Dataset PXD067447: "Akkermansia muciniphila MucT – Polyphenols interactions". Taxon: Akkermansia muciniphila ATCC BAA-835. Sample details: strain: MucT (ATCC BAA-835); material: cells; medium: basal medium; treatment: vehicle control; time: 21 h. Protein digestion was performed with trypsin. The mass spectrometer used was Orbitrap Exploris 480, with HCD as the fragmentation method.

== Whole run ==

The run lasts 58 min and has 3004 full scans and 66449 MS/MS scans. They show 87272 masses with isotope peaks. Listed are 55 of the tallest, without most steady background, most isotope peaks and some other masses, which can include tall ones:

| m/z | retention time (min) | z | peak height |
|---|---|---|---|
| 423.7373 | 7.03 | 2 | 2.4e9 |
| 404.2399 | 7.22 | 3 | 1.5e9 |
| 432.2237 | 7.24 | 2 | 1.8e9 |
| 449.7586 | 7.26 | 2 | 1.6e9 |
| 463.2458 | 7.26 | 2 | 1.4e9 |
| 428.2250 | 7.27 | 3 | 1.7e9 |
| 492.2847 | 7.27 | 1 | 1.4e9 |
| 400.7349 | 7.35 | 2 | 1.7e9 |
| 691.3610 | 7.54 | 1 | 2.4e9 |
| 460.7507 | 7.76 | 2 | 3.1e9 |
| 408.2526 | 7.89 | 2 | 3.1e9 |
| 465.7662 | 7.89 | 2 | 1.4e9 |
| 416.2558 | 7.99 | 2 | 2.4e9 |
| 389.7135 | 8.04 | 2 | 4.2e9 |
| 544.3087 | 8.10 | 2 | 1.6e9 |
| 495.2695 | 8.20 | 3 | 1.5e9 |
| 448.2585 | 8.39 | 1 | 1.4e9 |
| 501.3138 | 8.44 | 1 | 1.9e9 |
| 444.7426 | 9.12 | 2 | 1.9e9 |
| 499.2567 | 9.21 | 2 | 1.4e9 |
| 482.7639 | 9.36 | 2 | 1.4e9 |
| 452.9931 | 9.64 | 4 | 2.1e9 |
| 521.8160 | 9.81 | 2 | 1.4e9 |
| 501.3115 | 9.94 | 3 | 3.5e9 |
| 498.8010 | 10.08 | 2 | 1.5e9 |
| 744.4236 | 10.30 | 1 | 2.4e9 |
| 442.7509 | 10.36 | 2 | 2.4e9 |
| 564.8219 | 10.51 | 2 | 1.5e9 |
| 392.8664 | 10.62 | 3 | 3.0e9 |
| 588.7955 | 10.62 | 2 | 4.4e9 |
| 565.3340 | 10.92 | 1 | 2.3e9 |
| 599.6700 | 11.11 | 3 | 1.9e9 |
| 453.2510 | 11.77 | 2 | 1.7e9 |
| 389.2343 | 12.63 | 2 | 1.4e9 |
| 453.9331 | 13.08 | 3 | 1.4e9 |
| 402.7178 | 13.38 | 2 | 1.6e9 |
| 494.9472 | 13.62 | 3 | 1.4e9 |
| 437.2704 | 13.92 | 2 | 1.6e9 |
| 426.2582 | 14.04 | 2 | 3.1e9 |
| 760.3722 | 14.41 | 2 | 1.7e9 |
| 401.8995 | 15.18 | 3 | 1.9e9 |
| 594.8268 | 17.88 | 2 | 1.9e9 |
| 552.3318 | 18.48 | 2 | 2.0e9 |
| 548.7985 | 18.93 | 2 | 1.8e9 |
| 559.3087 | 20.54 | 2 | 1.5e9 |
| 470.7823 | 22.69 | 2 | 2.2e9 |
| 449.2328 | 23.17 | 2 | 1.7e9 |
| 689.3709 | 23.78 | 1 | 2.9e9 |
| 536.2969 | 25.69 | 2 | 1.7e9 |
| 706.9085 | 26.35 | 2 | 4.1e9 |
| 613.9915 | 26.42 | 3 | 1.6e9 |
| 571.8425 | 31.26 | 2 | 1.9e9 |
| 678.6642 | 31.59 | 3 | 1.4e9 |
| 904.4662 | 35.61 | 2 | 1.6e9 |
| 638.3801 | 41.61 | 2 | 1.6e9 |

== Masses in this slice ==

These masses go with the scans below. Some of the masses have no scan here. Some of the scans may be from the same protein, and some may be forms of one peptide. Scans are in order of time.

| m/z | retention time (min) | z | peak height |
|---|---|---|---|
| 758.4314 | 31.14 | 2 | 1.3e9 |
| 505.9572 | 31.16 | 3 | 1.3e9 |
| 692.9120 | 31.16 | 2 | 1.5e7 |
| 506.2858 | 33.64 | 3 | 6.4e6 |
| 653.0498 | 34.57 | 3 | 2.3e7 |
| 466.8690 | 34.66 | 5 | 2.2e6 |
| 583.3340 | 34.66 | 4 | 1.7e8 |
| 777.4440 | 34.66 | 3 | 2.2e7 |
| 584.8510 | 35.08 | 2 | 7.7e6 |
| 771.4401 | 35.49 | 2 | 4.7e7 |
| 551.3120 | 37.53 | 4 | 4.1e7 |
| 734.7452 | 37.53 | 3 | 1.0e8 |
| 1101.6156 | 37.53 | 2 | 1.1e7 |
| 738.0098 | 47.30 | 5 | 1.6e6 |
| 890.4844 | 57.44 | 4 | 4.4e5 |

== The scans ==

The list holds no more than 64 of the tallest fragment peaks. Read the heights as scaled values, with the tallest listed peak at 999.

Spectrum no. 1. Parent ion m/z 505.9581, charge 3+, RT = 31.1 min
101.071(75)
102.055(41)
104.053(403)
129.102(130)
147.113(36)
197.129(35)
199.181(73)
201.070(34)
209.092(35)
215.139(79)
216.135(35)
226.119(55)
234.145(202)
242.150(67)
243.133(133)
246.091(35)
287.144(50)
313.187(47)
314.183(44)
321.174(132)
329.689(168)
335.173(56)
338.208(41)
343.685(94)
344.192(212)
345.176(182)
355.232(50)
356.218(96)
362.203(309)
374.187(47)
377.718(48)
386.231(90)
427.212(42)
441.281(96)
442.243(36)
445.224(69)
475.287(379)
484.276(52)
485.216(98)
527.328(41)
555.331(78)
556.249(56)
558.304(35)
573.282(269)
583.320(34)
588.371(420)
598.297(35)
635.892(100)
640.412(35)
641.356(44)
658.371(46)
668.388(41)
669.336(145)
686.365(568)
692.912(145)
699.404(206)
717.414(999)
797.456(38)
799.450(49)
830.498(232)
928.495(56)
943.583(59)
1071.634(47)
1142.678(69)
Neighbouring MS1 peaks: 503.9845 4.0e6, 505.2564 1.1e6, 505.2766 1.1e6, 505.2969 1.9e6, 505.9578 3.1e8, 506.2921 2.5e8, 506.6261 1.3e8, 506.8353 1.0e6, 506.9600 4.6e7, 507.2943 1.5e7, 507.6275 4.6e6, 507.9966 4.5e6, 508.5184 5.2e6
Fragment annotation: 147.113 (y_1 +K), 234.145 (y_2 +S), 362.203 (y_3 +Q), 475.287 (y_4 +I), 588.371 (y_5 +L), 717.414 (y_6 +E), 830.498 (y_7 +I), 943.583 (y_8 +L), 1071.634 (y_9 +Q), 1142.678 (y_10 +A), 635.892 (y_11++ +K), 692.912 (y_12++ +N), 246.091 (b_2 +MN), 374.187 (b_3 +K), 445.224 (b_4 +A), 573.282 (b_5 +Q), 287.144 (b_5++), 686.365 (b_6 +L), 343.685 (b_6++), 799.450 (b_7 +I), 928.495 (b_8 +E), 129.102 (y_1-H2O), 216.135 (y_2-H2O), 344.192 (y_3-H2O), 345.176 (y_3-NH3), 699.404 (y_6-H2O), 427.212 (b_4-H2O), 556.249 (b_5-NH3), 669.336 (b_6-NH3), 335.173 (b_6-NH3++), 658.371 (a_6), 215.139 (int(IE-CO)), 242.150 (int(QL)), 243.133 (int(IE)), 313.187 (int(AQL)), 314.183 (int(NKA)), 338.208 (int(LIE-H2O)), 355.232 (int(QLI)), 356.218 (int(LIE)), 441.281 (int(KAQL)), 442.243 (int(NKAQ)), 484.276 (int(QLIE)), 101.071 (immonium Q), 102.055 (immonium E), 104.053 (immonium M)
Plausible peptides: {"MNKAQLIELIQSK": "almost certain"}

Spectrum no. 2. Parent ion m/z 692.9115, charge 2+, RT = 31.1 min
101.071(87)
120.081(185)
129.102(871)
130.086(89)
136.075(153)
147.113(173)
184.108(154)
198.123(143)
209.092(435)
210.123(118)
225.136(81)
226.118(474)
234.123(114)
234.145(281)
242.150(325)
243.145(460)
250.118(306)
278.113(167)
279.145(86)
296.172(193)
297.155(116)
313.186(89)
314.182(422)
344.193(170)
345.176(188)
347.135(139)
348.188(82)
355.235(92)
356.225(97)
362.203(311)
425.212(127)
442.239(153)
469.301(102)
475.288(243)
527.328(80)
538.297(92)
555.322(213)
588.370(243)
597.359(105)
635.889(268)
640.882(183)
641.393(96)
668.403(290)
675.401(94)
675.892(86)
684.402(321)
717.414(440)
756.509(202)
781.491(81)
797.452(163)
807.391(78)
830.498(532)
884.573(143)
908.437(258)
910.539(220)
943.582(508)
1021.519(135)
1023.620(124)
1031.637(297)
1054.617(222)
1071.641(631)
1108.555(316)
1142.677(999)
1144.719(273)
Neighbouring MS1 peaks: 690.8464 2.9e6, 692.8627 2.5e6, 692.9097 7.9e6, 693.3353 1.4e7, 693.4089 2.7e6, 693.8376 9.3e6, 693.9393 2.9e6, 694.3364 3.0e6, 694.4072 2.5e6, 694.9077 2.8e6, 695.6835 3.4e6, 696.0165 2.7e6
Against scan 1, the neutral mass is about 131.04 Da lighter. The peaks in common include that scan's y_4, y_5, y_6, y_7, y_8, y_9, y_10 and y_11++. Shifted by that mass: that scan's b_3 to 243.145 (b_2 here), b_4 to 314.182 (b_3 here), b_5 to 442.239 (b_4 here), b_6 to 555.322 (b_5 here), b_7 to 668.403 (b_6 here).
Fragment annotation: 147.113 (y_1 +K), 234.145 (y_2 +S), 362.203 (y_3 +Q), 475.288 (y_4 +I), 588.370 (y_5 +L), 717.414 (y_6 +E), 830.498 (y_7 +I), 943.582 (y_8 +L), 1071.641 (y_9 +Q), 1142.677 (y_10 +A), 635.889 (y_11++ +K), 243.145 (b_2 +NK), 314.182 (b_3 +A), 442.239 (b_4 +Q), 555.322 (b_5 +L), 668.403 (b_6 +I), 797.452 (b_7 +E), 910.539 (b_8 +L), 1023.620 (b_9 +I), 129.102 (y_1-H2O), 130.086 (y_1-NH3), 344.193 (y_3-H2O), 345.176 (y_3-NH3), 1054.617 (y_9-NH3), 225.136 (b_2-H2O), 226.118 (b_2-NH3), 296.172 (b_3-H2O), 297.155 (b_3-NH3), 425.212 (b_4-NH3), 538.297 (b_5-NH3), 527.328 (a_5), 684.402 (precursor-NH3++), 313.186 (int(AQL)), 469.301 (int(LIEL)), 101.071 (immonium Q)
Plausible peptides: {"NKAQLIELIQSK": "almost certain"}
Apparently also in the isolation window: IQIFQGIVIAKR (2+), giving 242.150 (b_2), 355.235 (b_3), 756.509 (y_7), 884.573 (y_8), 1031.637 (y_9), 1144.719 (y_10)

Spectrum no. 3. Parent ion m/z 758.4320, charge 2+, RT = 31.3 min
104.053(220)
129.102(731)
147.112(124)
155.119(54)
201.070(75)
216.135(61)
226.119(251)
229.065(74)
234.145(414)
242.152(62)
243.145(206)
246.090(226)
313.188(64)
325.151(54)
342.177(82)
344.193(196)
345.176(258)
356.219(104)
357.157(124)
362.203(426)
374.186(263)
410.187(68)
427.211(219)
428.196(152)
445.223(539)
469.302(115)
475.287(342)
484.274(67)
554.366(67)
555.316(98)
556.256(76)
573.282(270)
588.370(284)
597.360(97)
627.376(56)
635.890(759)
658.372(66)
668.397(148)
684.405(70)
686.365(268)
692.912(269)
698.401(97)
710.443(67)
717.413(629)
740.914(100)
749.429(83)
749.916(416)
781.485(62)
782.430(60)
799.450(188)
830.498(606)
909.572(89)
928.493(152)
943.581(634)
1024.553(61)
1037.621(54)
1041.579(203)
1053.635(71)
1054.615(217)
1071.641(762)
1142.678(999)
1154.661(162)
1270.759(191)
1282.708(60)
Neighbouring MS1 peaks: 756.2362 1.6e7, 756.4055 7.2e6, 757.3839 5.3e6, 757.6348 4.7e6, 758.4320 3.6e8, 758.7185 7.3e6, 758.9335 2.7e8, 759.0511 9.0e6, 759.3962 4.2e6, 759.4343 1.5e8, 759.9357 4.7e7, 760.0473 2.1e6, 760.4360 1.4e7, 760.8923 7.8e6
The same neutral mass as scan 1, at another charge and at about the same time. Shared peaks include scan 1's y_5, y_6, y_7, y_8, y_9, y_10, y_11++ and y_12++.
Fragment annotation: 147.112 (y_1 +K), 234.145 (y_2 +S), 362.203 (y_3 +Q), 475.287 (y_4 +I), 588.370 (y_5 +L), 717.413 (y_6 +E), 830.498 (y_7 +I), 943.581 (y_8 +L), 1071.641 (y_9 +Q), 1142.678 (y_10 +A), 635.890 (y_11++ +K), 692.912 (y_12++ +N), 246.090 (b_2 +MN), 374.186 (b_3 +K), 445.223 (b_4 +A), 573.282 (b_5 +Q), 686.365 (b_6 +L), 799.450 (b_7 +I), 928.493 (b_8 +E), 1041.579 (b_9 +L), 1154.661 (b_10 +I), 1282.708 (b_11 +Q), 129.102 (y_1-H2O), 216.135 (y_2-H2O), 344.193 (y_3-H2O), 345.176 (y_3-NH3), 1053.635 (y_9-H2O), 1054.615 (y_9-NH3), 627.376 (y_11-NH3++), 684.405 (y_12-NH3++), 229.065 (b_2-NH3), 357.157 (b_3-NH3), 427.211 (b_4-H2O), 428.196 (b_4-NH3), 556.256 (b_5-NH3), 782.430 (b_7-NH3), 1024.553 (b_9-NH3), 658.372 (a_6), 749.429 (precursor-H2O++), 749.916 (precursor-NH3++), 242.152 (int(QL)), 243.145 (int(NK)), 313.188 (int(AQL)), 356.219 (int(LIE)), 469.302 (int(LIEL)), 484.274 (int(QLIE)), 104.053 (immonium M)
Plausible peptides: {"MNKAQLIELIQSK": "almost certain"}

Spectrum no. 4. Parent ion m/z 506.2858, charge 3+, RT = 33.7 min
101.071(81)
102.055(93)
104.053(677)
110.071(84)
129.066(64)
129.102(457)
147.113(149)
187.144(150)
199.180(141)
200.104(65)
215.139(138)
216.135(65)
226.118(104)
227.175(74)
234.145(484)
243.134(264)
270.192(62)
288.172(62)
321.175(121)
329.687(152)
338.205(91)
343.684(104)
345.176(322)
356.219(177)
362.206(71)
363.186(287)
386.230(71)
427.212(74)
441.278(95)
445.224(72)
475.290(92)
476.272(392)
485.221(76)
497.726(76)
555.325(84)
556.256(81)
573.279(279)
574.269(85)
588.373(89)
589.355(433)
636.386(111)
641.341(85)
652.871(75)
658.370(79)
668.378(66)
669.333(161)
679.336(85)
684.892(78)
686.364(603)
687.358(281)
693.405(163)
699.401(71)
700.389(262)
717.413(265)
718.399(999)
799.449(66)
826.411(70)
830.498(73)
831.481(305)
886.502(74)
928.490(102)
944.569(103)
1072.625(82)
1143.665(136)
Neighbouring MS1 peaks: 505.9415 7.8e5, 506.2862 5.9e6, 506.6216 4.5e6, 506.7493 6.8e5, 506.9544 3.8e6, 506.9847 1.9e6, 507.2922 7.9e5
Compared with scan 1, this peptide measures about 0.98 Da heavier. Shared peaks include that scan's b_4, b_5, b_6, b_6++, b_7, b_8, y_1 and y_2. Moved by the same mass: that scan's y_3 to 363.186, y_4 to 476.272, y_5 to 589.355, y_6 to 718.399, y_7 to 831.481.
Fragment annotation: 147.113 (y_1 +K), 234.145 (y_2 +S), 363.186 (y_3 +Q[+0.9840]), 476.272 (y_4 +I), 589.355 (y_5 +L), 718.399 (y_6 +E), 831.481 (y_7 +I), 944.569 (y_8 +L), 1072.625 (y_9 +Q), 1143.665 (y_10 +A), 636.386 (y_11++ +K), 693.405 (y_12++ +N), 445.224 (b_4), 573.279 (b_5 +Q), 686.364 (b_6 +L), 343.684 (b_6++), 799.449 (b_7 +I), 928.490 (b_8 +E), 129.102 (y_1-H2O), 216.135 (y_2-H2O), 345.176 (y_3-H2O), 700.389 (y_6-H2O), 684.892 (y_12-NH3++), 427.212 (b_4-H2O), 556.256 (b_5-NH3), 669.333 (b_6-NH3), 658.370 (a_6), 199.180 (int(LI-CO)), 200.104 (int(AQ)), 215.139 (int(IE-CO)), 227.175 (int(LI)), 243.134 (int(IE)), 338.205 (int(LIE-H2O)), 356.219 (int(LIE)), 101.071 (immonium Q), 102.055 (immonium E), 104.053 (immonium M)
Plausible peptides: {"MNKAQLIELIQ[+0.9840]SK": "almost certain"}

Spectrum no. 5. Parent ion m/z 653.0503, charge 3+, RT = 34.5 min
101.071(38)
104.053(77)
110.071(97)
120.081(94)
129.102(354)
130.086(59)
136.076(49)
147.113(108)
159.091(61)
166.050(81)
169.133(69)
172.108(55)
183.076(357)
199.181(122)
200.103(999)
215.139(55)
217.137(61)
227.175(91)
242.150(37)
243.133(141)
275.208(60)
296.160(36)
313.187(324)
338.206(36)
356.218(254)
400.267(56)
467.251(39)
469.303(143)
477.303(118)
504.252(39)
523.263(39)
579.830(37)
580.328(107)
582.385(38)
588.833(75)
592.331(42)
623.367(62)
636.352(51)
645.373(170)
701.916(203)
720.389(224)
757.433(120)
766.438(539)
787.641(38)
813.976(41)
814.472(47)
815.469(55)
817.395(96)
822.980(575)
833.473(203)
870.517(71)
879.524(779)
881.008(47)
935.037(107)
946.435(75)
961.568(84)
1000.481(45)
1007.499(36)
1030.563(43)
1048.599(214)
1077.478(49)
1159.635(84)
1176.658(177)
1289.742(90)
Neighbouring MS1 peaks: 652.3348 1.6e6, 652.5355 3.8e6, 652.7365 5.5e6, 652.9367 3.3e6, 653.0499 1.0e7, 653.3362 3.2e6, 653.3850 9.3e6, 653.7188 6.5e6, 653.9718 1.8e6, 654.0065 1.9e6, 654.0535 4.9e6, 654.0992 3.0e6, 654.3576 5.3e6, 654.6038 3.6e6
Fragment annotation: 147.113 (y_1 +K), 275.208 (y_2 +K), 477.303 (y_4 +TT), 592.331 (y_5 +D), 720.389 (y_7 +GA), 833.473 (y_8 +L), 961.568 (y_9 +K), 1048.599 (y_10 +S), 1176.658 (y_11 +Q), 588.833 (y_11++), 1289.742 (y_12 +I), 645.373 (y_12++), 701.916 (y_13++ +L), 766.438 (y_14++ +E), 822.980 (y_15++ +I), 879.524 (y_16++ +L), 200.103 (b_2 +AQ), 313.187 (b_3 +L), 129.102 (y_1-H2O), 130.086 (y_1-NH3), 815.469 (y_8-H2O), 1159.635 (y_11-NH3), 579.830 (y_11-H2O++), 757.433 (y_14-H2O++), 813.976 (y_15-H2O++), 814.472 (y_15-NH3++), 870.517 (y_16-H2O++), 935.037 (y_17-NH3++), 183.076 (b_2-NH3), 296.160 (b_3-NH3), 172.108 (a_2), 199.181 (int(LI-CO)), 215.139 (int(IE-CO)), 227.175 (int(LI)), 242.150 (int(QL)), 243.133 (int(IE)), 338.206 (int(LIE-H2O)), 356.218 (int(LIE)), 469.303 (int(LIEL)), 101.071 (immonium Q)
Plausible peptides: {"AQLIELIQSKLGADTTKK": "almost certain"}

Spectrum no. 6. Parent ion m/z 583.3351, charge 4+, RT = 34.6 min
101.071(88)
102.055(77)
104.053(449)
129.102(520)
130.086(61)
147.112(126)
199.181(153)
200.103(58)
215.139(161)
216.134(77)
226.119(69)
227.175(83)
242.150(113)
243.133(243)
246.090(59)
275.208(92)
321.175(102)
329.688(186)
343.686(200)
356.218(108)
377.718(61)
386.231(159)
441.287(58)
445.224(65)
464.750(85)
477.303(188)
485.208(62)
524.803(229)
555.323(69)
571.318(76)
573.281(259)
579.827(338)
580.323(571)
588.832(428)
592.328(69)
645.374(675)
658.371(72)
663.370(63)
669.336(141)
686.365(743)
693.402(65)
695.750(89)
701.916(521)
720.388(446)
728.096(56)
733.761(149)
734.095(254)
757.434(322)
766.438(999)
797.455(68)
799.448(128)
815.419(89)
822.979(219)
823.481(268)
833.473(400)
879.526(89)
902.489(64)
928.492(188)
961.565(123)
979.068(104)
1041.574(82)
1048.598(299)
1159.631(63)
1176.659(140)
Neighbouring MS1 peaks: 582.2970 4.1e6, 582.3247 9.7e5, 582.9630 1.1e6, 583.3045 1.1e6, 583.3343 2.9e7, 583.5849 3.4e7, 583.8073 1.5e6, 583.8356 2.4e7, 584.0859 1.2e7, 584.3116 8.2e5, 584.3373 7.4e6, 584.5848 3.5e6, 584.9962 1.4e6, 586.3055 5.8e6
Against scan 5, the neutral mass is about 373.18 Da heavier. Recurring here: scan 5's y_10, y_11, y_11++, y_12++, y_13++, y_14++, y_15++ and y_16++. Moved by the same mass: scan 5's b_2 to 573.281 (b_5 here), b_3 to 686.365 (b_6 here).
Fragment annotation: 147.112 (y_1 +K), 275.208 (y_2 +K), 477.303 (y_4 +TT), 592.328 (y_5 +D), 663.370 (y_6 +A), 720.388 (y_7 +G), 833.473 (y_8 +L), 961.565 (y_9 +K), 1048.598 (y_10 +S), 524.803 (y_10++), 1176.659 (y_11 +Q), 588.832 (y_11++), 645.374 (y_12++ +I), 701.916 (y_13++ +L), 766.438 (y_14++ +E), 822.979 (y_15++ +I), 879.526 (y_16++ +L), 979.068 (y_18++ +AQ), 695.750 (y_19+++ +K), 733.761 (y_20+++ +N), 246.090 (b_2 +MN), 445.224 (b_4 +KA), 573.281 (b_5 +Q), 686.365 (b_6 +L), 343.686 (b_6++), 799.448 (b_7 +I), 928.492 (b_8 +E), 464.750 (b_8++), 1041.574 (b_9 +L), 129.102 (y_1-H2O), 130.086 (y_1-NH3), 1159.631 (y_11-NH3), 579.827 (y_11-H2O++), 693.402 (y_13-NH3++), 757.434 (y_14-H2O++), 669.336 (b_6-NH3), 797.455 (b_14-NH3++), 658.371 (a_6), 199.181 (int(LI-CO)), 200.103 (int(AQ)), 215.139 (int(IE-CO)), 216.134 (int(SK)), 227.175 (int(LI)), 242.150 (int(QL)), 243.133 (int(IE)), 356.218 (int(LIE)), 101.071 (immonium Q), 102.055 (immonium E), 104.053 (immonium M), 734.095 (y_20+++ isotope), 823.481 (y_15++ isotope)
Plausible peptides: {"MNKAQLIELIQSKLGADTTKK": "almost certain"}

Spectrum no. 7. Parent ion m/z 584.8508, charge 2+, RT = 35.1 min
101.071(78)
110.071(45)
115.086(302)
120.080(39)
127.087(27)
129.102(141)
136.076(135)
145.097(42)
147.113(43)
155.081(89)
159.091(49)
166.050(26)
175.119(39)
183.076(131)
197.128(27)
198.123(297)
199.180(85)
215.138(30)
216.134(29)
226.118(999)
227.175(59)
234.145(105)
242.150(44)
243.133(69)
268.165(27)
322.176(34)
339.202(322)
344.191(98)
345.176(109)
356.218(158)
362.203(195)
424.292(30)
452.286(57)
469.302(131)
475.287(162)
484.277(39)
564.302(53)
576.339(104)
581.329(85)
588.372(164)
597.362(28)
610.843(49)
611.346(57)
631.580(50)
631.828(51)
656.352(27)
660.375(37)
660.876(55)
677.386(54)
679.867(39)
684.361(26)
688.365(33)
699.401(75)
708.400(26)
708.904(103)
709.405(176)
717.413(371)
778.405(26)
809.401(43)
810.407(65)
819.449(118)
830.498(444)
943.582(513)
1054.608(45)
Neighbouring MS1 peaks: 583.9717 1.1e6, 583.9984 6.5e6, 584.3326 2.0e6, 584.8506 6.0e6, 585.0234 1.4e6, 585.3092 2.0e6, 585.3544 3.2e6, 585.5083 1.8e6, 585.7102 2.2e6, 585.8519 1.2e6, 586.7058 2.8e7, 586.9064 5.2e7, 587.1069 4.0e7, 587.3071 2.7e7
Relative to scan 2, this peptide measures about 216.12 Da lighter. The peaks in common include that scan's y_1, y_2, y_3, y_4, y_5, y_6, y_7 and y_8. Moved by the same mass: that scan's b_4 to 226.118 (b_2 here), b_5 to 339.202 (b_3 here), b_6 to 452.286 (b_4 here), b_7 to 581.329 (b_5 here).
Fragment annotation: 147.113 (y_1 +K), 234.145 (y_2 +S), 362.203 (y_3 +Q), 475.287 (y_4 +I), 588.372 (y_5 +L), 717.413 (y_6 +E), 830.498 (y_7 +I), 943.582 (y_8 +L), 226.118 (b_2 +[+26.0157]-AQ), 339.202 (b_3 +L), 452.286 (b_4 +I), 581.329 (b_5 +E), 129.102 (y_1-H2O), 216.134 (y_2-H2O), 344.191 (y_3-H2O), 345.176 (y_3-NH3), 699.401 (y_6-H2O), 1054.608 (y_9-NH3), 322.176 (b_3-NH3), 564.302 (b_5-NH3), 677.386 (b_6-NH3), 198.123 (a_2), 424.292 (a_4), 576.339 (precursor-NH3++), 199.180 (int(LI-CO)), 215.138 (int(IE-CO)), 227.175 (int(LI)), 242.150 (int(QL)), 243.133 (int(IE)), 356.218 (int(LIE)), 469.302 (int(LIEL)), 484.277 (int(QLIE)), 101.071 (immonium Q)
Plausible peptides: {"[+26.0157]-AQLIELIQSK": "more likely than not"}

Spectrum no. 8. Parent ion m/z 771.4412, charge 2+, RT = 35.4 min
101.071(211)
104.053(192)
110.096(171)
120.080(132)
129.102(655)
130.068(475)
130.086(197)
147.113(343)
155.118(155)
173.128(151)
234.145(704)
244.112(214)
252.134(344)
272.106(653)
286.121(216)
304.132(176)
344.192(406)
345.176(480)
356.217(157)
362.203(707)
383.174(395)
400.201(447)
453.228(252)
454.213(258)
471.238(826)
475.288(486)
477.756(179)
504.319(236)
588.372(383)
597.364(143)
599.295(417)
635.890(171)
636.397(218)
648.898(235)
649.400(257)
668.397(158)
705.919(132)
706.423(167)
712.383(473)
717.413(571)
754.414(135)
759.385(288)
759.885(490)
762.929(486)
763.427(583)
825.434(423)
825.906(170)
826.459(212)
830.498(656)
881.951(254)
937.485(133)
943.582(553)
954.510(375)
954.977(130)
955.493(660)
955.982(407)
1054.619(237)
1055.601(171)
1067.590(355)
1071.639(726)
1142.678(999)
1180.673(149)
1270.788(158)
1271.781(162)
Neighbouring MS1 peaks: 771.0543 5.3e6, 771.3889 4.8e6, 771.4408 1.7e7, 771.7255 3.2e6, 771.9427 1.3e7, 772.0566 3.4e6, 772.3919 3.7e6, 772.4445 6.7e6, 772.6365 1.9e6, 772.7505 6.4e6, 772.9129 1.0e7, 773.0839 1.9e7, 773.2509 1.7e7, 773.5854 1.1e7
Compared with scan 1, this peptide measures about 26.02 Da heavier. The peaks in common include scan 1's y_4, y_5, y_6, y_7, y_8, y_9, y_10 and y_11++. Moved by the same mass: that scan's b_2 to 272.106, b_3 to 400.201, b_4 to 471.238, b_5 to 599.295, b_6 to 712.383.
Fragment annotation: 147.113 (y_1 +K), 234.145 (y_2 +S), 362.203 (y_3 +Q), 475.288 (y_4 +I), 588.372 (y_5 +L), 717.413 (y_6 +E), 830.498 (y_7 +I), 943.582 (y_8 +L), 1071.639 (y_9 +Q), 1142.678 (y_10 +A), 635.890 (y_11++ +K), 272.106 (b_2 +[+26.0157]-MN), 400.201 (b_3 +K), 471.238 (b_4 +A), 599.295 (b_5 +Q), 712.383 (b_6 +L), 954.510 (b_8 +IE), 477.756 (b_8++), 1067.590 (b_9 +L), 1180.673 (b_10 +I), 129.102 (y_1-H2O), 130.086 (y_1-NH3), 344.192 (y_3-H2O), 345.176 (y_3-NH3), 1054.619 (y_9-NH3), 383.174 (b_3-NH3), 453.228 (b_4-H2O), 454.213 (b_4-NH3), 937.485 (b_8-NH3), 130.068 (a_1), 244.112 (a_2), 762.929 (precursor-NH3++), 356.217 (int(LIE)), 101.071 (immonium Q), 104.053 (immonium M), 636.397 (y_11++ isotope), 763.427 (precursor-NH3++ isotope)
Plausible peptides: {"[+26.0157]-MNKAQLIELIQSK": "more likely than not"}

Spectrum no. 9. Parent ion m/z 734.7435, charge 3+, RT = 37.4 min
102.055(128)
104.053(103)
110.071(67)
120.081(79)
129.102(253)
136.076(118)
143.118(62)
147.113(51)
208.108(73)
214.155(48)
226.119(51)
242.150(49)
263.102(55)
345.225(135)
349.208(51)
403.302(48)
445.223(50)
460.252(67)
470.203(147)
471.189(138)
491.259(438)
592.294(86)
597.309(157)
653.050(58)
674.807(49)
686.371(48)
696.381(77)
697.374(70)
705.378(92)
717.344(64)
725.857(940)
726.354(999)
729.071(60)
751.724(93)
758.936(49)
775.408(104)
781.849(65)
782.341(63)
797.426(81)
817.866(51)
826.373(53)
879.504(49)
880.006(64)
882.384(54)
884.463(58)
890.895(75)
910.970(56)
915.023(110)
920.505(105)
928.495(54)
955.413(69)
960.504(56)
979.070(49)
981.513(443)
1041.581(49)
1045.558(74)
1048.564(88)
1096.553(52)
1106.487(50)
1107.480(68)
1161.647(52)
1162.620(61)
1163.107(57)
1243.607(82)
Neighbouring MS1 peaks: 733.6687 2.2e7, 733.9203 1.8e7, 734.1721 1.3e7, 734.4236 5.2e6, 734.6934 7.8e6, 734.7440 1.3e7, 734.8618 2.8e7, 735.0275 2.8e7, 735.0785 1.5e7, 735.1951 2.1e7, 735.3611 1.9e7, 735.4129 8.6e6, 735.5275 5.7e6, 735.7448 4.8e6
Relative to scan 6, the neutral mass is about 128.10 Da lighter. The peaks in common include scan 6's b_4, b_6, b_8, b_9 and y_1. Shifted by that mass: that scan's y_4 to 349.208 (y_3 here), y_7 to 592.294 (y_6 here), y_8 to 705.378 (y_7 here), y_10 to 920.505 (y_9 here), y_11 to 1048.564 (y_10 here).
Fragment annotation: 147.113 (y_1 +K), 349.208 (y_3 +TT), 592.294 (y_6 +GAD), 705.378 (y_7 +L), 920.505 (y_9 +SK), 1048.564 (y_10 +Q), 1161.647 (y_11 +I), 758.936 (y_14++ +IEL), 879.504 (y_16++ +QL), 915.023 (y_17++ +A), 979.070 (y_18++ +K), 653.050 (y_18+++), 445.223 (b_4), 686.371 (b_6 +QL), 928.495 (b_8 +IE), 1041.581 (b_9 +L), 129.102 (y_1-H2O), 729.071 (precursor-NH3+++), 102.055 (immonium E), 104.053 (immonium M), 880.006 (y_16++ isotope)
Plausible peptides: {"MNKAQLIELIQSKLGADTTK": "almost certain"}

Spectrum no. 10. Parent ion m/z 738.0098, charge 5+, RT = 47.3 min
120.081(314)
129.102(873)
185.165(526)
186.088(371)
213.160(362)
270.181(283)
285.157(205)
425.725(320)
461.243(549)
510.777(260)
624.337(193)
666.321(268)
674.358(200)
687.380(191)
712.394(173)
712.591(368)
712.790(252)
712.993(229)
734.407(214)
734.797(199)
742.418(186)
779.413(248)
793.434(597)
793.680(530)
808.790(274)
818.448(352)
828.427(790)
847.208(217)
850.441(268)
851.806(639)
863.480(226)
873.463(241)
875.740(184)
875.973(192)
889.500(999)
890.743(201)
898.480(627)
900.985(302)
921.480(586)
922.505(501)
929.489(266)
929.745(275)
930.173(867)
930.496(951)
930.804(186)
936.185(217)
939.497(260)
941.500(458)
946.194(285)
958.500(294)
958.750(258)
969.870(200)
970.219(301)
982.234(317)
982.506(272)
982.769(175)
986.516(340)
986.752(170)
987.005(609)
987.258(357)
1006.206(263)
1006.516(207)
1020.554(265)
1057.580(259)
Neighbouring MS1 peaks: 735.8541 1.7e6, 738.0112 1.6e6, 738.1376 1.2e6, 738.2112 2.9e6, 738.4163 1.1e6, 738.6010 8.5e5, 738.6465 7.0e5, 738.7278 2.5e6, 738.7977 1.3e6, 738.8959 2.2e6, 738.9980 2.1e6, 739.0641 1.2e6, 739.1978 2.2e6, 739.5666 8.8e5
Fragment annotation: 624.337 (y_6), 828.427 (y_8 +GF), 941.500 (y_9 +I), 808.790 (y_23+++), 851.806 (y_24+++ +E), 889.500 (y_25+++ +L), 922.505 (y_26+++ +V), 946.194 (y_27+++ +A), 969.870 (y_28+++ +A), 666.321 (b_6), 779.413 (b_7 +L), 850.441 (b_8 +A), 425.725 (b_8++), 921.480 (b_9 +A), 461.243 (b_9++), 1020.554 (b_10 +V), 510.777 (b_10++), 129.102 (y_1-H2O), 929.489 (b_18-H2O++), 734.407 (precursor-H2O^5), 285.157 (int(GVQ)), 120.081 (immonium F)
Plausible peptides: {"KHAEEALAAVLESIKEGVQESGKVQIIGFGTFATK": "highly likely"}

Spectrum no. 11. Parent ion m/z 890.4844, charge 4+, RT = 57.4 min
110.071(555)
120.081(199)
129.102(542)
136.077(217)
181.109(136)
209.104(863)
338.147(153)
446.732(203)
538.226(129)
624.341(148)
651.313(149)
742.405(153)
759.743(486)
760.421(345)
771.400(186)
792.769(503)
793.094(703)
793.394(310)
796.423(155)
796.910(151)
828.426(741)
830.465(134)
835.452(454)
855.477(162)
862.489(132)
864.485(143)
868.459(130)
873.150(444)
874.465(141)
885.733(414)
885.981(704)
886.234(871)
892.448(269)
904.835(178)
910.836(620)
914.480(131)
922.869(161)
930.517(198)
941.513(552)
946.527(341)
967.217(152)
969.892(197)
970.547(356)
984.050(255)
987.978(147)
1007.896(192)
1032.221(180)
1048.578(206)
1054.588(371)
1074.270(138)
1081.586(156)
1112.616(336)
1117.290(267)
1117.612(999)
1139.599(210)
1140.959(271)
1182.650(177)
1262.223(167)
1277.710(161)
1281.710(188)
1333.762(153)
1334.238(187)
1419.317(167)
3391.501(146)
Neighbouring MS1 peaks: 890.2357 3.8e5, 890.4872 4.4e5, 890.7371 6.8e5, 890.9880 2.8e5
Fragment annotation: 624.341 (y_6), 771.400 (y_7 +F), 828.426 (y_8 +G), 941.513 (y_9 +I), 1054.588 (y_10 +I), 1182.650 (y_11 +Q), 1281.710 (y_12 +V), 984.050 (y_19++), 1112.616 (y_21++ +KE), 1074.270 (y_31+++), 1117.290 (y_32+++ +E), 1140.959 (y_33+++ +A), 209.104 (b_2 +HA), 338.147 (b_3 +E), 538.226 (b_5 +EA), 651.313 (b_6 +L), 793.394 (b_8 +AA), 892.448 (b_9 +V), 446.732 (b_9++), 796.423 (b_15++), 874.465 (b_17++ +GV), 759.743 (b_22+++), 835.452 (b_24+++ +VQ), 910.836 (b_26+++ +II), 129.102 (y_1-H2O), 946.527 (y_18-H2O++), 181.109 (a_2), 885.733 (precursor-H2O++++), 885.981 (precursor-NH3++++), 110.071 (immonium H), 120.081 (immonium F), 886.234 (precursor-NH3++++ isotope)
Plausible peptides: {"HAEEALAAVLESIKEGVQESGKVQIIGFGTFATK picked at isotope +1": "almost certain"}

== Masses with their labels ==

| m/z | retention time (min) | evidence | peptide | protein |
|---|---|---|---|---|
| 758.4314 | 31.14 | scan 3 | MNKAQLIELIQSK | Histone family protein DNA-binding protein (B2UNJ4) |
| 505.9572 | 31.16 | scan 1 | MNKAQLIELIQSK | Histone family protein DNA-binding protein (B2UNJ4) |
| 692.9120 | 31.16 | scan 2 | NKAQLIELIQSK | Histone family protein DNA-binding protein (B2UNJ4) |
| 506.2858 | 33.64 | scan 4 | MNKAQLIELIQ[+0.9840]SK | Histone family protein DNA-binding protein (B2UNJ4) |
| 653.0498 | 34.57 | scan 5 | AQLIELIQSKLGADTTKK | Histone family protein DNA-binding protein (B2UNJ4) |
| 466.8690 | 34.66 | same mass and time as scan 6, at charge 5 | MNKAQLIELIQSKLGADTTKK | Histone family protein DNA-binding protein (B2UNJ4) |
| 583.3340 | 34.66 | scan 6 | MNKAQLIELIQSKLGADTTKK | Histone family protein DNA-binding protein (B2UNJ4) |
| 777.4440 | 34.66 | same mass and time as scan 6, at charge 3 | MNKAQLIELIQSKLGADTTKK | Histone family protein DNA-binding protein (B2UNJ4) |
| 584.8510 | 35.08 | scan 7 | [+26.0157]-AQLIELIQSK (uncertain) | Histone family protein DNA-binding protein (B2UNJ4), if the peptide is right |
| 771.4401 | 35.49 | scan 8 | [+26.0157]-MNKAQLIELIQSK (uncertain) | Histone family protein DNA-binding protein (B2UNJ4), if the peptide is right |
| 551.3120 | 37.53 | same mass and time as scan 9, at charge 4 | MNKAQLIELIQSKLGADTTK | Histone family protein DNA-binding protein (B2UNJ4) |
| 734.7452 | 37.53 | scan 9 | MNKAQLIELIQSKLGADTTK | Histone family protein DNA-binding protein (B2UNJ4) |
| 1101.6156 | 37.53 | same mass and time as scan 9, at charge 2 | MNKAQLIELIQSKLGADTTK | Histone family protein DNA-binding protein (B2UNJ4) |
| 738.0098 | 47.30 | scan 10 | KHAEEALAAVLESIKEGVQESGKVQIIGFGTFATK | a variant or close relative of Histone family protein DNA-binding protein (B2UNJ4) |
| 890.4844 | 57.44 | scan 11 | HAEEALAAVLESIKEGVQESGKVQIIGFGTFATK picked at isotope +1 | a variant or close relative of Histone family protein DNA-binding protein (B2UNJ4) |

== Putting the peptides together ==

- Scans 1, 2, 3, 4, 5, 6, 9, 10 and 11: 7 peptides of Histone family protein DNA-binding protein (Amuc_1896, B2UNJ4) or of its close relatives. Scans 7 and 8 may belong here too.